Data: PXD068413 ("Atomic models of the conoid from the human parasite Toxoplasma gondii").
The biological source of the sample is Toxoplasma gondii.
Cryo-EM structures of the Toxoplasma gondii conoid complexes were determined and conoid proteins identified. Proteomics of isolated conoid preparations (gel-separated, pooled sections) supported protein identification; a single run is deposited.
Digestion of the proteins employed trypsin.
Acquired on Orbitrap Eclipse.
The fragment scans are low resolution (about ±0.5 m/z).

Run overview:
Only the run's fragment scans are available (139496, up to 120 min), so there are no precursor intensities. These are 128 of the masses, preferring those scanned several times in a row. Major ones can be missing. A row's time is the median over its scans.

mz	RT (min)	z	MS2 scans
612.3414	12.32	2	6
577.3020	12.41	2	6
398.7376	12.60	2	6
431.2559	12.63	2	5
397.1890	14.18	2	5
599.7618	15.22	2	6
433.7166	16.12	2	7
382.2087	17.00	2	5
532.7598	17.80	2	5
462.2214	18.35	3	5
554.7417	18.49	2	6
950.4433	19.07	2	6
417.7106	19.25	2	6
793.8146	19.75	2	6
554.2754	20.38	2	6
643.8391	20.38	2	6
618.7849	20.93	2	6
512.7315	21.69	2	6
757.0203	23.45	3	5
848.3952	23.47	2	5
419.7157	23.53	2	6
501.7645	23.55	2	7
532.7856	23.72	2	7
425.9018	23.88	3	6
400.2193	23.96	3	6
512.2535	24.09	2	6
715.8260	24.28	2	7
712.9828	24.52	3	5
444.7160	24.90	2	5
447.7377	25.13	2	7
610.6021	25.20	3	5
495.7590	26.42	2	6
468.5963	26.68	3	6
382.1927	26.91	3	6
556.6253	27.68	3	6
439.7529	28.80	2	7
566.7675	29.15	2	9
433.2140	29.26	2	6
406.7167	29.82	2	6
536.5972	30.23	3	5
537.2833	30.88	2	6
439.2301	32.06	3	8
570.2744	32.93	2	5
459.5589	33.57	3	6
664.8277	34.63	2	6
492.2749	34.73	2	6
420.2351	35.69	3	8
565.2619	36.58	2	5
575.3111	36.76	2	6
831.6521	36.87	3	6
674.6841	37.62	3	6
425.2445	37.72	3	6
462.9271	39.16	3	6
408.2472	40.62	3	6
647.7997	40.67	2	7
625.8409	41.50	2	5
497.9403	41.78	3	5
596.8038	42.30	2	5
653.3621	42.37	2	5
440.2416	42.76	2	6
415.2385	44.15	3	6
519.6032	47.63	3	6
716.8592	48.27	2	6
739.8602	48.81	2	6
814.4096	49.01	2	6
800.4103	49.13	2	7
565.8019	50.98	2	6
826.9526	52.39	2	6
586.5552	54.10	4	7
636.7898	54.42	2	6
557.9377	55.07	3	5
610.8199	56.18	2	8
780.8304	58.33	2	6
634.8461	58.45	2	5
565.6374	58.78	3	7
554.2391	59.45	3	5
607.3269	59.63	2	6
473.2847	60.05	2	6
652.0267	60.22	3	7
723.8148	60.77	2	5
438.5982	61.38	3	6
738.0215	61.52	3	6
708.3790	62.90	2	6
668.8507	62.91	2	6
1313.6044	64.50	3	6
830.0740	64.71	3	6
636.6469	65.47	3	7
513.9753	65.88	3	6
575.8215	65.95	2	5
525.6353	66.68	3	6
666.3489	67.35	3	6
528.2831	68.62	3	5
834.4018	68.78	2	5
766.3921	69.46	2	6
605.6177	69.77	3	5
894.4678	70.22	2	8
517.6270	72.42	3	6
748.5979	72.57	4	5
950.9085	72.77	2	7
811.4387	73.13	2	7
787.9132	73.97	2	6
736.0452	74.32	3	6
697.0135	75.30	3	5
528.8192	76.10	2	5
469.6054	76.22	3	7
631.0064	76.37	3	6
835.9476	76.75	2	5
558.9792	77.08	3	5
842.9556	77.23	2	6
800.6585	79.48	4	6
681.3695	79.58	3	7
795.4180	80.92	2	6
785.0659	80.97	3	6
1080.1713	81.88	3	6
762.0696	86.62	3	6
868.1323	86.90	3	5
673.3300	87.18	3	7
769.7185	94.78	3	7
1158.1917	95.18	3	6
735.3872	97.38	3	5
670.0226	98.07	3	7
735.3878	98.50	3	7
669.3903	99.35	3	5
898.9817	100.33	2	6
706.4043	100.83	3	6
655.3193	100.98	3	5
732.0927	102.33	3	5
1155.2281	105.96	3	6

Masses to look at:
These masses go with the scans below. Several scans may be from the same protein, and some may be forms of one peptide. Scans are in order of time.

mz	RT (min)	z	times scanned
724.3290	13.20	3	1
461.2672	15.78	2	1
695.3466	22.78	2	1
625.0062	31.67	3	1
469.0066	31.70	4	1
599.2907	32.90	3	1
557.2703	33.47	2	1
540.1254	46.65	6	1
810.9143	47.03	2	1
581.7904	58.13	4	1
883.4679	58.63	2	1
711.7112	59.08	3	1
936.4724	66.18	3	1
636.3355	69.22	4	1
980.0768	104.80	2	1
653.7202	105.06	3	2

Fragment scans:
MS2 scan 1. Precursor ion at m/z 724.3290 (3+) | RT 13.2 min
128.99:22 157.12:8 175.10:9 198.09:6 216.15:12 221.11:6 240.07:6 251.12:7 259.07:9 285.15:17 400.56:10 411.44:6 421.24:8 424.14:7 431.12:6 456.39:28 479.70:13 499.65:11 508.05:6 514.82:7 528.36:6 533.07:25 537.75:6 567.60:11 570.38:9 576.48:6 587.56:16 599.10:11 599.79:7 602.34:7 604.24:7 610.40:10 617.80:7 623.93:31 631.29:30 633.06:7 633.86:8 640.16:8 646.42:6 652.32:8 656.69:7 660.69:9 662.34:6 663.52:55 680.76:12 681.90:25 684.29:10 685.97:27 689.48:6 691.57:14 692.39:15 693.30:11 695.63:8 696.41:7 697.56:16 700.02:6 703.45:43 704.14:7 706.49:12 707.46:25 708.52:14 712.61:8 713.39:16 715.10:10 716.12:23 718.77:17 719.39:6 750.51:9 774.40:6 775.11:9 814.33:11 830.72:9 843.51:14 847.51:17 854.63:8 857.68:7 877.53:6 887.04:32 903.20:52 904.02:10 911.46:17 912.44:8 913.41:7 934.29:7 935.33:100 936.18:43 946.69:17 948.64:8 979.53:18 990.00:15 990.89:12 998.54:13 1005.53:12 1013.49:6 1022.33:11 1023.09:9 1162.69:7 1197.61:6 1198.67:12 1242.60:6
ID: GASSPSHRPAGPASPSC(+57.02)TM(+15.99)SGR (near certain, 99%)
Fragment annotation: 175.10 [y1], 814.33 [y7], 911.46 [y8], 456.39 [y8++], 998.54 [y9], 499.65 [y9++], 774.40 [y15++], 935.33 [y18++], 1022.33 [y20++], 681.90 [y20+++], 128.99 [b2], 216.15 [b3], 1005.53 [b11], 587.56 [b13++], 631.29 [b14++], 157.12 [y1-H2O], 198.09 [b3-H2O], 285.15 [b4-H2O], 1242.60 [b14-H2O], 990.00 [b21-H2O++], 623.93 [y18+++ or b7], 912.44 [y8 isotope]

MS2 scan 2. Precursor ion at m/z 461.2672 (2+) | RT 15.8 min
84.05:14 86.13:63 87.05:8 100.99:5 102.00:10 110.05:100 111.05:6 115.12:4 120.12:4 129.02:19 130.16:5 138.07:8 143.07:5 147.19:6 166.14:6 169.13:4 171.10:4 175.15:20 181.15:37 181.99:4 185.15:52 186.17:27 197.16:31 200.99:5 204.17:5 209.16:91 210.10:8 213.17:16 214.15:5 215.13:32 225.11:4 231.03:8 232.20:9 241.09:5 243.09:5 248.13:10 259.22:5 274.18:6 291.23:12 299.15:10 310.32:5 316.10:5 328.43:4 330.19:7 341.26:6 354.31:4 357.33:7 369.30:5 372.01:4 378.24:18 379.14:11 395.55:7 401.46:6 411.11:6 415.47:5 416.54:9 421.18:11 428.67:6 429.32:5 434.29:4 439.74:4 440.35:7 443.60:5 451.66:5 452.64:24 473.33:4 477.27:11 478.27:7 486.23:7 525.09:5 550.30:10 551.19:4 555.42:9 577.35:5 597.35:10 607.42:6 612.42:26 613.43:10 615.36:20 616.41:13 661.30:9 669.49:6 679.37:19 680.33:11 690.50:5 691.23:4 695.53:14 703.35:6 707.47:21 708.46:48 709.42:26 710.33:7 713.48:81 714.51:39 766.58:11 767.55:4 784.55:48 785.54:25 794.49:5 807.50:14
ID: HATGPLIGR (near certain, 99%)
Fragment annotation: 175.15 [y1], 232.20 [y2], 555.42 [y5], 612.42 [y6], 713.48 [y7], 784.55 [y8], 209.16 [b2], 310.32 [b3], 577.35 [b6], 690.50 [b7], 215.13 [y2-NH3], 181.15 [a2], 86.13 [imm(L/I)], 613.43 [y6 isotope], 714.51 [y7 isotope], 785.54 [y8 isotope]

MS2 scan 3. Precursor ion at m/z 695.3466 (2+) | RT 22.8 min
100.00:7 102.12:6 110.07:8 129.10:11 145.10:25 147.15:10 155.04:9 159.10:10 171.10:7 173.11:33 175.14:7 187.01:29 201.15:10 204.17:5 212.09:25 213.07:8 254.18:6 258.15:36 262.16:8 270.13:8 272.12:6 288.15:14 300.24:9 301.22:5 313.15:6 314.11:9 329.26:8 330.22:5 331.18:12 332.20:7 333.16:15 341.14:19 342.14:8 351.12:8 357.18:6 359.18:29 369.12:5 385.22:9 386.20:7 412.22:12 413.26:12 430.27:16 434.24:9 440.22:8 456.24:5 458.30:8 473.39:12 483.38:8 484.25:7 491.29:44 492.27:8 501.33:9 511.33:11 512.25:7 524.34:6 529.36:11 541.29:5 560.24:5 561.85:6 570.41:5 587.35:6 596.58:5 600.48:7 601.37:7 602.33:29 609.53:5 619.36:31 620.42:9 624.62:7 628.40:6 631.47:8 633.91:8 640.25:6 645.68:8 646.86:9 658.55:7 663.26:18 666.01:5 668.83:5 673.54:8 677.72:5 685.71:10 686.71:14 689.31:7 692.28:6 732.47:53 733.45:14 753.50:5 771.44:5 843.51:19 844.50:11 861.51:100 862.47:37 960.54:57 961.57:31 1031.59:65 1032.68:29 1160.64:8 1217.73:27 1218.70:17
ID: ATGEAVEIQGTADK (near certain, 99%)
Fragment annotation: 147.15 [y1], 262.16 [y2], 333.16 [y3], 434.24 [y4], 491.29 [y5], 619.36 [y6], 732.47 [y7], 861.51 [y8], 960.54 [y9], 1031.59 [y10], 1160.64 [y11], 1217.73 [y12], 609.53 [y12++], 173.11 [b2], 359.18 [b4], 430.27 [b5], 529.36 [b6], 771.44 [b8], 129.10 [y1-H2O], 602.33 [y6-NH3], 843.51 [y8-H2O], 155.04 [b2-H2O], 212.09 [b3-H2O], 341.14 [b4-H2O], 412.22 [b5-H2O], 511.33 [b6-H2O], 640.25 [b7-H2O], 753.50 [b8-H2O], 145.10 [a2], 331.18 [a4], 501.33 [a6], 686.71 [parent-H2O++], 492.27 [y5 isotope], 620.42 [y6 isotope], 733.45 [y7 isotope], 862.47 [y8 isotope], 961.57 [y9 isotope], 1032.68 [y10 isotope], 1218.70 [y12 isotope]

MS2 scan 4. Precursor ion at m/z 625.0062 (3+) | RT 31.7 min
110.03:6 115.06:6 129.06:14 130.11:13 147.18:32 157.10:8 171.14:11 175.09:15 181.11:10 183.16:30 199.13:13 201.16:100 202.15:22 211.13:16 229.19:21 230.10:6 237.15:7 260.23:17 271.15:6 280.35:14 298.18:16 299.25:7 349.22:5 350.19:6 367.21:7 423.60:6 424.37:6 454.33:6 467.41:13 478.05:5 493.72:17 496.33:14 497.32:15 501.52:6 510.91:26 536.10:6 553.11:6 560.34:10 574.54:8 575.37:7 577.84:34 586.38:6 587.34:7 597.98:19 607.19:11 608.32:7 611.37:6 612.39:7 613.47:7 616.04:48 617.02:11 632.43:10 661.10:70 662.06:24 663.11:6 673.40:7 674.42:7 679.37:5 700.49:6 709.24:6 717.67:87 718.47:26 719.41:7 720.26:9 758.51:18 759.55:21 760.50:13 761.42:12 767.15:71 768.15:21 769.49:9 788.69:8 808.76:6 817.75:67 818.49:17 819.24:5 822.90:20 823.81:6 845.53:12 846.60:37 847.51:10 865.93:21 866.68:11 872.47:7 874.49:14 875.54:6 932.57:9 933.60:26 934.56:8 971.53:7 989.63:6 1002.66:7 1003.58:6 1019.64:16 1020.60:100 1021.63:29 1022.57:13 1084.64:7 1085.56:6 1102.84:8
ID: AAPTVLGDRPQSPSALHR (near certain, 99%)
Fragment annotation: 175.09 [y1], 496.33 [y4], 632.43 [y11++], 661.10 [y12++], 717.67 [y13++], 767.15 [y14++], 817.75 [y15++], 865.93 [y16++], 577.84 [y16+++], 115.06 [a2], 110.03 [imm(H)]

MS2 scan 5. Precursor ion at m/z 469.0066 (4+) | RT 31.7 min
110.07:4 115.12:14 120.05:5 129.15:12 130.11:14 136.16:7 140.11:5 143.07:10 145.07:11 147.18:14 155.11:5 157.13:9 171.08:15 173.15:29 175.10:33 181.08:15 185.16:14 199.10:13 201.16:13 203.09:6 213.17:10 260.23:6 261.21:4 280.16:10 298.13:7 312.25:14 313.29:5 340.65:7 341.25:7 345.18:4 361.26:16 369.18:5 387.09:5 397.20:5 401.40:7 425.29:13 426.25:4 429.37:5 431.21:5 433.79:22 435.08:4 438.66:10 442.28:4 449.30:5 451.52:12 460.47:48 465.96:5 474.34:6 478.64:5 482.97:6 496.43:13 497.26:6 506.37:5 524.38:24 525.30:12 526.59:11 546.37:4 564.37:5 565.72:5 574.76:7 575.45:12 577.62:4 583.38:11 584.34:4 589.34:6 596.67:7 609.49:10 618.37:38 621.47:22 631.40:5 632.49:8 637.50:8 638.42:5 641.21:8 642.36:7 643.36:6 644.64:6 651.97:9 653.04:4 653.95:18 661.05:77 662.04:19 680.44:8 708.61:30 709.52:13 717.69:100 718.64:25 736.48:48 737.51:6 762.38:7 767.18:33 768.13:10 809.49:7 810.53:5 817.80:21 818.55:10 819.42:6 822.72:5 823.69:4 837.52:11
Same neutral mass as scan 4, at another charge and at about the same time. Shared peaks include that scan's y1, y4, y11++, y12++, y13++ and y15++.
ID: AAPTVLGDRPQSPSALHR (near certain, 99%)
Fragment annotation: 175.10 [y1], 312.25 [y2], 425.29 [y3], 213.17 [y3++], 496.43 [y4], 583.38 [y5], 632.49 [y11++], 661.05 [y12++], 717.69 [y13++], 817.80 [y15++], 143.07 [b2], 341.25 [b4], 115.12 [a2], 767.18 [y14++ or y7], 110.07 [imm(H)], 426.25 [y3 isotope], 497.26 [y4 isotope], 584.34 [y5 isotope]

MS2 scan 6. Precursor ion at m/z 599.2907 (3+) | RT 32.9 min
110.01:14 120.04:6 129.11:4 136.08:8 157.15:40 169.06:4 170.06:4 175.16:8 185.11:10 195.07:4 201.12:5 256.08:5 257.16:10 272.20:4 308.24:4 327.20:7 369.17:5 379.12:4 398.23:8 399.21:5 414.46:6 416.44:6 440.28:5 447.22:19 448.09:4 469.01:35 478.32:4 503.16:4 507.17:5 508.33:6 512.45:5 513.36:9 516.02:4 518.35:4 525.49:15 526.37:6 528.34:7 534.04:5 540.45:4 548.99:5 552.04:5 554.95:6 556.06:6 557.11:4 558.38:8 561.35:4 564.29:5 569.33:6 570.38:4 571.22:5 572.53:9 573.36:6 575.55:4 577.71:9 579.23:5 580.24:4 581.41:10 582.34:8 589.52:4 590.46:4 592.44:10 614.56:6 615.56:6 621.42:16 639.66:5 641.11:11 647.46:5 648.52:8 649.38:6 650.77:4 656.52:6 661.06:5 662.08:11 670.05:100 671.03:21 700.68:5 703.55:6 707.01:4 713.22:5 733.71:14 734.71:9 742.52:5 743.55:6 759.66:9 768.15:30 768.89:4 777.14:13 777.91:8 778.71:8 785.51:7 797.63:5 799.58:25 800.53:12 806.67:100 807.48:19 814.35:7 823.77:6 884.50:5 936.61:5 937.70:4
ID: AIGSEPPC(+57.02)C(+57.02)LGEPRPR (near certain, 99%)
Fragment annotation: 175.16 [y1], 272.20 [y2], 525.49 [y4], 621.42 [y10++], 670.05 [y11++], 447.22 [y11+++], 806.67 [y14++], 185.11 [b2], 157.15 [a2 or y1-H2O], 526.37 [y4 isotope]

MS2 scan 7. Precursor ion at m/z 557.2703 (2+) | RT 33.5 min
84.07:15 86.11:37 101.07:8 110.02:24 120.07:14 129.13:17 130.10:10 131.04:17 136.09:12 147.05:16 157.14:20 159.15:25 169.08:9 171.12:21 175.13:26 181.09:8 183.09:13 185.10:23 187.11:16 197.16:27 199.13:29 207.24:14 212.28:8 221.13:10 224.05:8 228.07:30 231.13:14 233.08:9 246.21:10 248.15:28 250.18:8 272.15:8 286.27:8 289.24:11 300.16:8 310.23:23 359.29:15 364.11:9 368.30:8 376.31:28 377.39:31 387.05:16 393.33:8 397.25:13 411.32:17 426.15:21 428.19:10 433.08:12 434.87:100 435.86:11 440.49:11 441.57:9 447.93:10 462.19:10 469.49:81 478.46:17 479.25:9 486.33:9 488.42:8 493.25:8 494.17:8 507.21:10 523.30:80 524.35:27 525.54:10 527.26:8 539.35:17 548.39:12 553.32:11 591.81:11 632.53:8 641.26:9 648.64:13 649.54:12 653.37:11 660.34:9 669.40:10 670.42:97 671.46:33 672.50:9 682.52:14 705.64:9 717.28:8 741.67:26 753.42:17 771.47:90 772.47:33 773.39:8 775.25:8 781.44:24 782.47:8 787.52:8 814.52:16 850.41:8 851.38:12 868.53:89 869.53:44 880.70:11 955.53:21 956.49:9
ID: ASSPTFFSNR (near certain, 99%)
Fragment annotation: 175.13 [y1], 289.24 [y2], 376.31 [y3], 523.30 [y4], 670.42 [y5], 771.47 [y6], 868.53 [y7], 434.87 [y7++], 955.53 [y8], 478.46 [y8++], 159.15 [b2], 246.21 [b3], 157.14 [y1-H2O], 272.15 [y2-NH3], 653.37 [y5-NH3], 753.42 [y6-H2O], 228.07 [b3-H2O], 548.39 [parent-H2O++], 120.07 [imm(F)], 524.35 [y4 isotope], 671.46 [y5 isotope], 772.47 [y6 isotope], 869.53 [y7 isotope], 956.49 [y8 isotope]

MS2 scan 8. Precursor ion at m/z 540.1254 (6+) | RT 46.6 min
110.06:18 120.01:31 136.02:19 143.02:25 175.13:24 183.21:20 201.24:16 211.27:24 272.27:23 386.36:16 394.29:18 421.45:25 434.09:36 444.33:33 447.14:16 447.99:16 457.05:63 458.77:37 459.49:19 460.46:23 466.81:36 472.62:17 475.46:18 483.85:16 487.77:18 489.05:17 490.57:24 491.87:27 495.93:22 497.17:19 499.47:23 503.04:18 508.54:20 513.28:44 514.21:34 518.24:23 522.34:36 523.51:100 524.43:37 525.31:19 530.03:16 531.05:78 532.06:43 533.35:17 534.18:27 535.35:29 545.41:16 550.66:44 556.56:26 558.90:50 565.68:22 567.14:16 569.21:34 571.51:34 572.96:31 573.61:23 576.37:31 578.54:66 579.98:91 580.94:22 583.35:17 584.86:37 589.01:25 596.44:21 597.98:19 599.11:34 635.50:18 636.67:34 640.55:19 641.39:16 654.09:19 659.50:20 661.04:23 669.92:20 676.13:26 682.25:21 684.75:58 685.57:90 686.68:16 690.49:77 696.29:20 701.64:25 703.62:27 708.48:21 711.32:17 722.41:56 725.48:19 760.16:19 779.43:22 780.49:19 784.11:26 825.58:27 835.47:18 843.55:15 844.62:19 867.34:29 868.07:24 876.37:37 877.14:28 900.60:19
ID: VPSHLHTTSAHTSPITTVPLLEGSASSPVRR (toss-up, 45%); alternatively VPSHLHTTSAHTSPITTVPLIEGSASSPVRR (toss-up, 45%)
Fragment annotation for the first candidate: 175.13 [y1], 579.98 [y11++], 835.47 [y16++], 211.27 [b4++], 534.18 [b5], 584.86 [b11++], 635.50 [b12++], 784.11 [b15++], 110.06 [imm(H)]

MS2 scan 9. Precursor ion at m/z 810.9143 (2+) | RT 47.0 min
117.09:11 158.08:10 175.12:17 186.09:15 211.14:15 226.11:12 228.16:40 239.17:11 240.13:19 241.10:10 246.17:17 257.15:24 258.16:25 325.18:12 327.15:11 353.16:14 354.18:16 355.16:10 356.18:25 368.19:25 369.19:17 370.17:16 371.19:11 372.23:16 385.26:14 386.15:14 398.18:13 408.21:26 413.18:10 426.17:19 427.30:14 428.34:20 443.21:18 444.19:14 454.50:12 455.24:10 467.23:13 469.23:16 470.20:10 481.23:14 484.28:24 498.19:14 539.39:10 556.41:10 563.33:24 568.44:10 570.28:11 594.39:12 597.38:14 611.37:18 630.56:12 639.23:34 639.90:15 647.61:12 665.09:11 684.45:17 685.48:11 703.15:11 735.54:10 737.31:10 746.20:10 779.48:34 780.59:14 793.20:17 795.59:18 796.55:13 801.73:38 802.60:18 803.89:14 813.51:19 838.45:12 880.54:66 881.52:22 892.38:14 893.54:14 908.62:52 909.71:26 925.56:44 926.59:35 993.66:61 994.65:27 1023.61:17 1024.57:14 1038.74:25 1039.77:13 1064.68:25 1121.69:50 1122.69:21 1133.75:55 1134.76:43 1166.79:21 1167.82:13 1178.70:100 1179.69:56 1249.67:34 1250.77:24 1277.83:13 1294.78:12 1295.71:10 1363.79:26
ID: SGLNAGGALTTDTSISR (toss-up, 50%); alternatively SGINAGGALTTDTSISR (toss-up, 50%)
Fragment annotation for the first candidate: 175.12 [y1], 563.33 [y5], 779.48 [y7], 880.54 [y8], 993.66 [y9], 1064.68 [y10], 1121.69 [y11], 1178.70 [y12], 1249.67 [y13], 1363.79 [y14], 258.16 [b3], 372.23 [b4], 443.21 [b5], 240.13 [b3-H2O], 354.18 [b4-H2O], 539.39 [b7-H2O], 611.37 [b8-NH3], 925.56 [b11-H2O], 117.09 [a2], 801.73 [parent-H2O++], 780.59 [y7 isotope], 881.52 [y8 isotope], 994.65 [y9 isotope], 1122.69 [y11 isotope], 1179.69 [y12 isotope], 1250.77 [y13 isotope]

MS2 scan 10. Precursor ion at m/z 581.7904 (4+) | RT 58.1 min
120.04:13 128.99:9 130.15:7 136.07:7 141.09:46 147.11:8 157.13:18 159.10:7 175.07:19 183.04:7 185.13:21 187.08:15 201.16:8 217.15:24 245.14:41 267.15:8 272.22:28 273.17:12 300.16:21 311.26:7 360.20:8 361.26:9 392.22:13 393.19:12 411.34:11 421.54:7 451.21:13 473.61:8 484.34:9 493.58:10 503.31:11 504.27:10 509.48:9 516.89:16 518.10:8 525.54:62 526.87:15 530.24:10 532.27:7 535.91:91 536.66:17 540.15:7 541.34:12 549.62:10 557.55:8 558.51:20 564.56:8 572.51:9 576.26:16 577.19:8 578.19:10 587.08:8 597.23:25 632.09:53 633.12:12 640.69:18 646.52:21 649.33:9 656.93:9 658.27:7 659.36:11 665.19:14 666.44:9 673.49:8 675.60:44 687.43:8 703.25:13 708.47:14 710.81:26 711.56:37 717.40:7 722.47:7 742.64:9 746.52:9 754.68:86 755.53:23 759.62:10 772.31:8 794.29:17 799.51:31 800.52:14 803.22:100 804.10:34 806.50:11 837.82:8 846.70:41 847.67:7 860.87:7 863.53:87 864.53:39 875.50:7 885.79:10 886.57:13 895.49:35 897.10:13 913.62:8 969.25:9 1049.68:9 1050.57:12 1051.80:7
ID: GSPFFPSPSASPDRADSPLVHR (near certain, 99%)
Fragment annotation: 175.07 [y1], 411.34 [y3], 311.26 [y5++], 708.47 [y6], 1050.57 [y9], 632.09 [y11++], 675.60 [y12++], 710.81 [y13++], 754.68 [y14++], 803.22 [y15++], 535.91 [y15+++], 846.70 [y16++], 120.04 [imm(F)]

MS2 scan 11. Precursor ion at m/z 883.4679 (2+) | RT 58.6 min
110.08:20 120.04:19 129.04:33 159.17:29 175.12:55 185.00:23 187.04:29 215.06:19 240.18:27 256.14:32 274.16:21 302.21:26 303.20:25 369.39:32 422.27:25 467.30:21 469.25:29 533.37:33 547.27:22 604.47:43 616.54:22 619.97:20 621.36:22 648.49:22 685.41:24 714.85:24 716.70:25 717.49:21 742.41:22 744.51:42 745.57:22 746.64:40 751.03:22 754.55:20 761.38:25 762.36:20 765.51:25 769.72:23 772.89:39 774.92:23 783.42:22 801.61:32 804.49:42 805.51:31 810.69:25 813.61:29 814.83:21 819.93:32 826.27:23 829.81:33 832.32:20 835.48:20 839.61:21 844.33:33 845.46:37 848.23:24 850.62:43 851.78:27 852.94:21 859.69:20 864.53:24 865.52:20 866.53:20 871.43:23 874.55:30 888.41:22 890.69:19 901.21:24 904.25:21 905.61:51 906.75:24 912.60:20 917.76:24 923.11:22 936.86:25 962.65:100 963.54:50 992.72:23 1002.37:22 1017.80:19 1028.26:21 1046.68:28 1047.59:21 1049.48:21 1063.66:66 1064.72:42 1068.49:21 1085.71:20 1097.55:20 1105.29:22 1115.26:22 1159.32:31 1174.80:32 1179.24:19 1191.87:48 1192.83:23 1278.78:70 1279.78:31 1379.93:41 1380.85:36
ID: SVSLTSQTGTSLAGSITR (near certain, 99%)
Fragment annotation: 175.12 [y1], 533.37 [y5], 604.47 [y6], 717.49 [y7], 905.61 [y9], 962.65 [y10], 1063.66 [y11], 1191.87 [y12], 1278.78 [y13], 1379.93 [y14], 274.16 [b3], 1049.48 [b11], 1046.68 [y11-NH3], 256.14 [b3-H2O], 369.39 [b4-H2O], 685.41 [b7-H2O], 159.17 [a2], 804.49 [b8 or y8], 874.55 [parent-H2O++], 906.75 [y9 isotope], 963.54 [y10 isotope], 1047.59 [y11-NH3 isotope], 1064.72 [y11 isotope], 1192.83 [y12 isotope], 1279.78 [y13 isotope], 1380.85 [y14 isotope]

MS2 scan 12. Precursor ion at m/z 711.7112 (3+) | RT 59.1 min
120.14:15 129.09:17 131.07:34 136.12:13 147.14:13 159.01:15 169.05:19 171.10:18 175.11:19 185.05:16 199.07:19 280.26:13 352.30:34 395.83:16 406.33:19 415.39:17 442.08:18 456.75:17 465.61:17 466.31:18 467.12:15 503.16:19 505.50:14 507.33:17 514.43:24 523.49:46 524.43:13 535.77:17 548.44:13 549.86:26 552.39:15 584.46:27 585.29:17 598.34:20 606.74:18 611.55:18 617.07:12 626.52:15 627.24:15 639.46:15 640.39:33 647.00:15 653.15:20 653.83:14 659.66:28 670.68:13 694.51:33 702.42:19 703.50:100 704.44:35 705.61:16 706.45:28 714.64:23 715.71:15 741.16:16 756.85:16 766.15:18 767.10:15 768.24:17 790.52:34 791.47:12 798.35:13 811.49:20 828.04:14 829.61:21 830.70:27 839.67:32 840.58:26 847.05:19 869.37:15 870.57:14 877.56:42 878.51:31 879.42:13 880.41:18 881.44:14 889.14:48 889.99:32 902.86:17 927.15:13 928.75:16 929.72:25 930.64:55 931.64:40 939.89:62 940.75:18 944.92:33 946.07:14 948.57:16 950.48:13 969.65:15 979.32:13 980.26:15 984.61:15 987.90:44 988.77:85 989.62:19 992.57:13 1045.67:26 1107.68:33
ID: SAPTVFRLDTPASSPVTTSAK (near certain, 99%)
Fragment annotation: 147.14 [y1], 406.33 [y4], 507.33 [y5], 703.50 [y7], 352.30 [y7++], 790.52 [y8], 877.56 [y9], 948.57 [y10], 1045.67 [y11], 523.49 [y11++], 766.15 [y15++], 839.67 [y16++], 889.14 [y17++], 939.89 [y18++], 159.01 [b2], 131.07 [a2], 987.90 [y19++ or b9], 120.14 [imm(F)], 704.44 [y7 isotope], 791.47 [y8 isotope]

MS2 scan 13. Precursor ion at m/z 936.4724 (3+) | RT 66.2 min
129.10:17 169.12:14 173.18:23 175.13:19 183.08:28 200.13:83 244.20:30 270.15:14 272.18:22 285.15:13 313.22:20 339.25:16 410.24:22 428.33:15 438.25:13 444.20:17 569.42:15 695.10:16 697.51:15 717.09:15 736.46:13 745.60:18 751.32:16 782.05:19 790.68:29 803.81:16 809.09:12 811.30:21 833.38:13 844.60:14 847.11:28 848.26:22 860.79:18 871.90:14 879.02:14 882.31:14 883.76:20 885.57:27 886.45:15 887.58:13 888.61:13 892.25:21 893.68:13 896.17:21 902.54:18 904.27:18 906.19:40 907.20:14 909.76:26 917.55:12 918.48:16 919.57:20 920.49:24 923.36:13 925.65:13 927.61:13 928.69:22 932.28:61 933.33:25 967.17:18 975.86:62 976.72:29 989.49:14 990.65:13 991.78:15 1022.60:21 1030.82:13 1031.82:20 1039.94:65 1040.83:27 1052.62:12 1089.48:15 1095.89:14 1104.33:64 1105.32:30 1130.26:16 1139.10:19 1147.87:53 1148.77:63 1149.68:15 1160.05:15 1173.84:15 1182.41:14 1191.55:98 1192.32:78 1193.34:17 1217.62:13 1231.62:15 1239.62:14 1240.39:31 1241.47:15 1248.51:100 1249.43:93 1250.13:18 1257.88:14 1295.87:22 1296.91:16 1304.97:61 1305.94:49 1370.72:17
ID: AQLNSSEQSGLLTTWEEAHRPLSPR (near certain, 99%)
Fragment annotation: 175.13 [y1], 272.18 [y2], 569.42 [y5], 1191.55 [y10], 790.68 [y13++], 847.11 [y14++], 932.28 [y16++], 975.86 [y17++], 1039.94 [y18++], 1104.33 [y19++], 1147.87 [y20++], 1248.51 [y22++], 1304.97 [y23++], 200.13 [b2], 313.22 [b3], 809.09 [b15++], 285.15 [a3 or y5++]

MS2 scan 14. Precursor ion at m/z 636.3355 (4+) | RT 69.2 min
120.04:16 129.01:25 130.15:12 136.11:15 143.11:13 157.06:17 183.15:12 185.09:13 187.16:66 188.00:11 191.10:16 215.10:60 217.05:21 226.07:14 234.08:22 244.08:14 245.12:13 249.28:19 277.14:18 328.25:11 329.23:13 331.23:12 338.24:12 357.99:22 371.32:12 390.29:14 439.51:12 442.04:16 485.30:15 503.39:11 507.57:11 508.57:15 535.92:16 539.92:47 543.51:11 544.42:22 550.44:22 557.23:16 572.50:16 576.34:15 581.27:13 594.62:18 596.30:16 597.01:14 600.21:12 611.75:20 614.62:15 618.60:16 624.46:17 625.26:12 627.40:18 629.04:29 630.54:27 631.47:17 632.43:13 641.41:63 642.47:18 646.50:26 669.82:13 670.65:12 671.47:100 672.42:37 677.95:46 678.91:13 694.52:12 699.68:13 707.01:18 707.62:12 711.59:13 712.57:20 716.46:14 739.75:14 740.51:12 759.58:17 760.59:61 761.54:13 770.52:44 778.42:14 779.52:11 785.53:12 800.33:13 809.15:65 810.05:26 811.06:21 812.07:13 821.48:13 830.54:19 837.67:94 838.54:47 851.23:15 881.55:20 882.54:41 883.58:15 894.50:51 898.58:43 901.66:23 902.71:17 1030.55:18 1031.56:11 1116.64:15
ID: TLIPSPFLGPPYSSVAHHPPGGTGR (near certain, 99%)
Fragment annotation: 390.29 [y4], 544.42 [y6], 641.41 [y7], 778.42 [y8], 630.54 [y13++], 760.59 [y15++], 809.15 [y16++], 539.92 [y16+++], 837.67 [y17++], 677.95 [y20+++], 215.10 [b2], 328.25 [b3], 187.16 [a2], 120.04 [imm(F)], 136.11 [imm(Y)]

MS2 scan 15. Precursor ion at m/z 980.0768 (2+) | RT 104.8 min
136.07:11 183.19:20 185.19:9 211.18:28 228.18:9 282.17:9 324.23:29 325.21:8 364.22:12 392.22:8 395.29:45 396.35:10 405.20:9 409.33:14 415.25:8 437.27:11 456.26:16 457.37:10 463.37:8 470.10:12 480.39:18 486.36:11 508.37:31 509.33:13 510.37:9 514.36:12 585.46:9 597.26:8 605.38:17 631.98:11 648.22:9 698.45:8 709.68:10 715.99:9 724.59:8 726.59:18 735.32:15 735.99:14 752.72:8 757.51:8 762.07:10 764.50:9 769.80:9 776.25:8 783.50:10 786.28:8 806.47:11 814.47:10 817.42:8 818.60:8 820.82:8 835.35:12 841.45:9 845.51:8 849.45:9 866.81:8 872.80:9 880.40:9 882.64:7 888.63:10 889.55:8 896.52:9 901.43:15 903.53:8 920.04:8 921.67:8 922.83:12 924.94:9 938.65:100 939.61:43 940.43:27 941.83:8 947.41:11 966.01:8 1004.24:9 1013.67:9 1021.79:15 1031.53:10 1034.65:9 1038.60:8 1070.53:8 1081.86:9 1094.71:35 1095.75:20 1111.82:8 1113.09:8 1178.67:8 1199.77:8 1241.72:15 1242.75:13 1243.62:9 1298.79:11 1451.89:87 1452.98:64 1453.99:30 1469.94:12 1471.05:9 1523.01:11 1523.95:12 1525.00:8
ID: LPLLAPLFGVPPVSPQSAR (near certain, 99%)
Fragment annotation: 841.45 [y8], 938.65 [y9], 470.10 [y9++], 1094.71 [y11], 1241.72 [y12], 1451.89 [y14], 1523.01 [y15], 762.07 [y15++], 211.18 [b2], 324.23 [b3], 437.27 [b4], 508.37 [b5], 605.38 [b6], 1021.79 [b10], 228.18 [y2-H2O], 183.19 [a2], 409.33 [a4], 480.39 [a5], 726.59 [y14++ or y7-H2O], 509.33 [b5 isotope], 939.61 [y9 isotope], 1095.75 [y11 isotope], 1242.75 [y12 isotope], 1452.98 [y14 isotope], 1523.95 [y15 isotope]

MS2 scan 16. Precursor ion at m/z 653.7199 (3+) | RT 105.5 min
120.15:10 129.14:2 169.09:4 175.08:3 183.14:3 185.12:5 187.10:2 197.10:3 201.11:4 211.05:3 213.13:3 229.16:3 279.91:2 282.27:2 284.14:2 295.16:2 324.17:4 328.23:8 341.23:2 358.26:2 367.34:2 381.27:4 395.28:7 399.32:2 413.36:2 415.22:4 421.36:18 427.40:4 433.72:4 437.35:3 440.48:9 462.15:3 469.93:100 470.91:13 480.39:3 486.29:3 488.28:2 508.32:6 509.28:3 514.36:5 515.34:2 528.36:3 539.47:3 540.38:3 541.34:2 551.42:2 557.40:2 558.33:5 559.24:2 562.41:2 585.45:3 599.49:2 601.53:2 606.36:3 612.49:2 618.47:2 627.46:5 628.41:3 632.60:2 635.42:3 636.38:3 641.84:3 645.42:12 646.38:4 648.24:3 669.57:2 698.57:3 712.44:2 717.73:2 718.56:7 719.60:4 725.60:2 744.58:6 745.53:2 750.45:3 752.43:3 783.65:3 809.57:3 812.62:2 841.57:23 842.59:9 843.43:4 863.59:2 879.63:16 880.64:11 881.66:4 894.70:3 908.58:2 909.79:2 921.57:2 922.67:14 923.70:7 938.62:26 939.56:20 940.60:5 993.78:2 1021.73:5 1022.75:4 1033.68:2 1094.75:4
The same neutral mass as scan 15, at another charge. Recurring here: that scan's b4, b10, y8, y9, y9++ and y11.
ID: LPLLAPLFGVPPVSPQSAR (near certain, 99%)
Fragment annotation: 558.33 [y5], 645.42 [y6], 841.57 [y8], 421.36 [y8++], 938.62 [y9], 469.93 [y9++], 1094.75 [y11], 437.35 [b4], 718.56 [b7], 922.67 [b9], 1021.73 [b10], 540.38 [y5-H2O], 120.15 [imm(F)], 559.24 [y5 isotope], 646.38 [y6 isotope], 842.59 [y8 isotope], 939.56 [y9 isotope]

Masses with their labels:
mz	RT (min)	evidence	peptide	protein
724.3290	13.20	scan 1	GASSPSHRPAGPASPSC(+57.02)TM(+15.99)SGR	non-specific serine/threonine protein kinase (S8EWT9)
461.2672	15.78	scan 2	HATGPLIGR	non-specific serine/threonine protein kinase (S8EWT9)
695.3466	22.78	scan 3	ATGEAVEIQGTADK	non-specific serine/threonine protein kinase (S8EWT9)
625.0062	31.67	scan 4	AAPTVLGDRPQSPSALHR	non-specific serine/threonine protein kinase (S8EWT9)
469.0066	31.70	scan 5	AAPTVLGDRPQSPSALHR	non-specific serine/threonine protein kinase (S8EWT9)
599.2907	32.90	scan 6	AIGSEPPC(+57.02)C(+57.02)LGEPRPR	non-specific serine/threonine protein kinase (S8EWT9)
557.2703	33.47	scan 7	ASSPTFFSNR	non-specific serine/threonine protein kinase (S8EWT9)
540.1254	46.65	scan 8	VPSHLHTTSAHTSPITTVPLLEGSASSPVRR (I or L uncertain)	non-specific serine/threonine protein kinase (S8EWT9)
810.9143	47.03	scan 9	SGLNAGGALTTDTSISR (I or L uncertain)	non-specific serine/threonine protein kinase (S8EWT9)
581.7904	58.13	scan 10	GSPFFPSPSASPDRADSPLVHR	non-specific serine/threonine protein kinase (S8EWT9)
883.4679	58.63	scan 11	SVSLTSQTGTSLAGSITR	non-specific serine/threonine protein kinase (S8EWT9)
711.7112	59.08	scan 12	SAPTVFRLDTPASSPVTTSAK	non-specific serine/threonine protein kinase (S8EWT9)
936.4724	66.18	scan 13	AQLNSSEQSGLLTTWEEAHRPLSPR	non-specific serine/threonine protein kinase (S8EWT9)
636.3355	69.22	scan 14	TLIPSPFLGPPYSSVAHHPPGGTGR	non-specific serine/threonine protein kinase (S8EWT9)
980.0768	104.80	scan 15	LPLLAPLFGVPPVSPQSAR	non-specific serine/threonine protein kinase (S8EWT9)
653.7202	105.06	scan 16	LPLLAPLFGVPPVSPQSAR	non-specific serine/threonine protein kinase (S8EWT9)

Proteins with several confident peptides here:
- Scans 1, 2, 3, 4, 5, 6, 7, 8, 9, 10, 11, 12, 13, 14, 15 and 16: 14 peptides of non-specific serine/threonine protein kinase (TGME49_289050, S8EWT9). These scans cover residues 720-744, 861-891, 1001-1009, 1033-1057, 1183-1229, 1314-1331, 1463-1483, 1498-1519, 1531-1540, 1638-1655, 1684-1702 and 1726-1747 of its 2887 residues.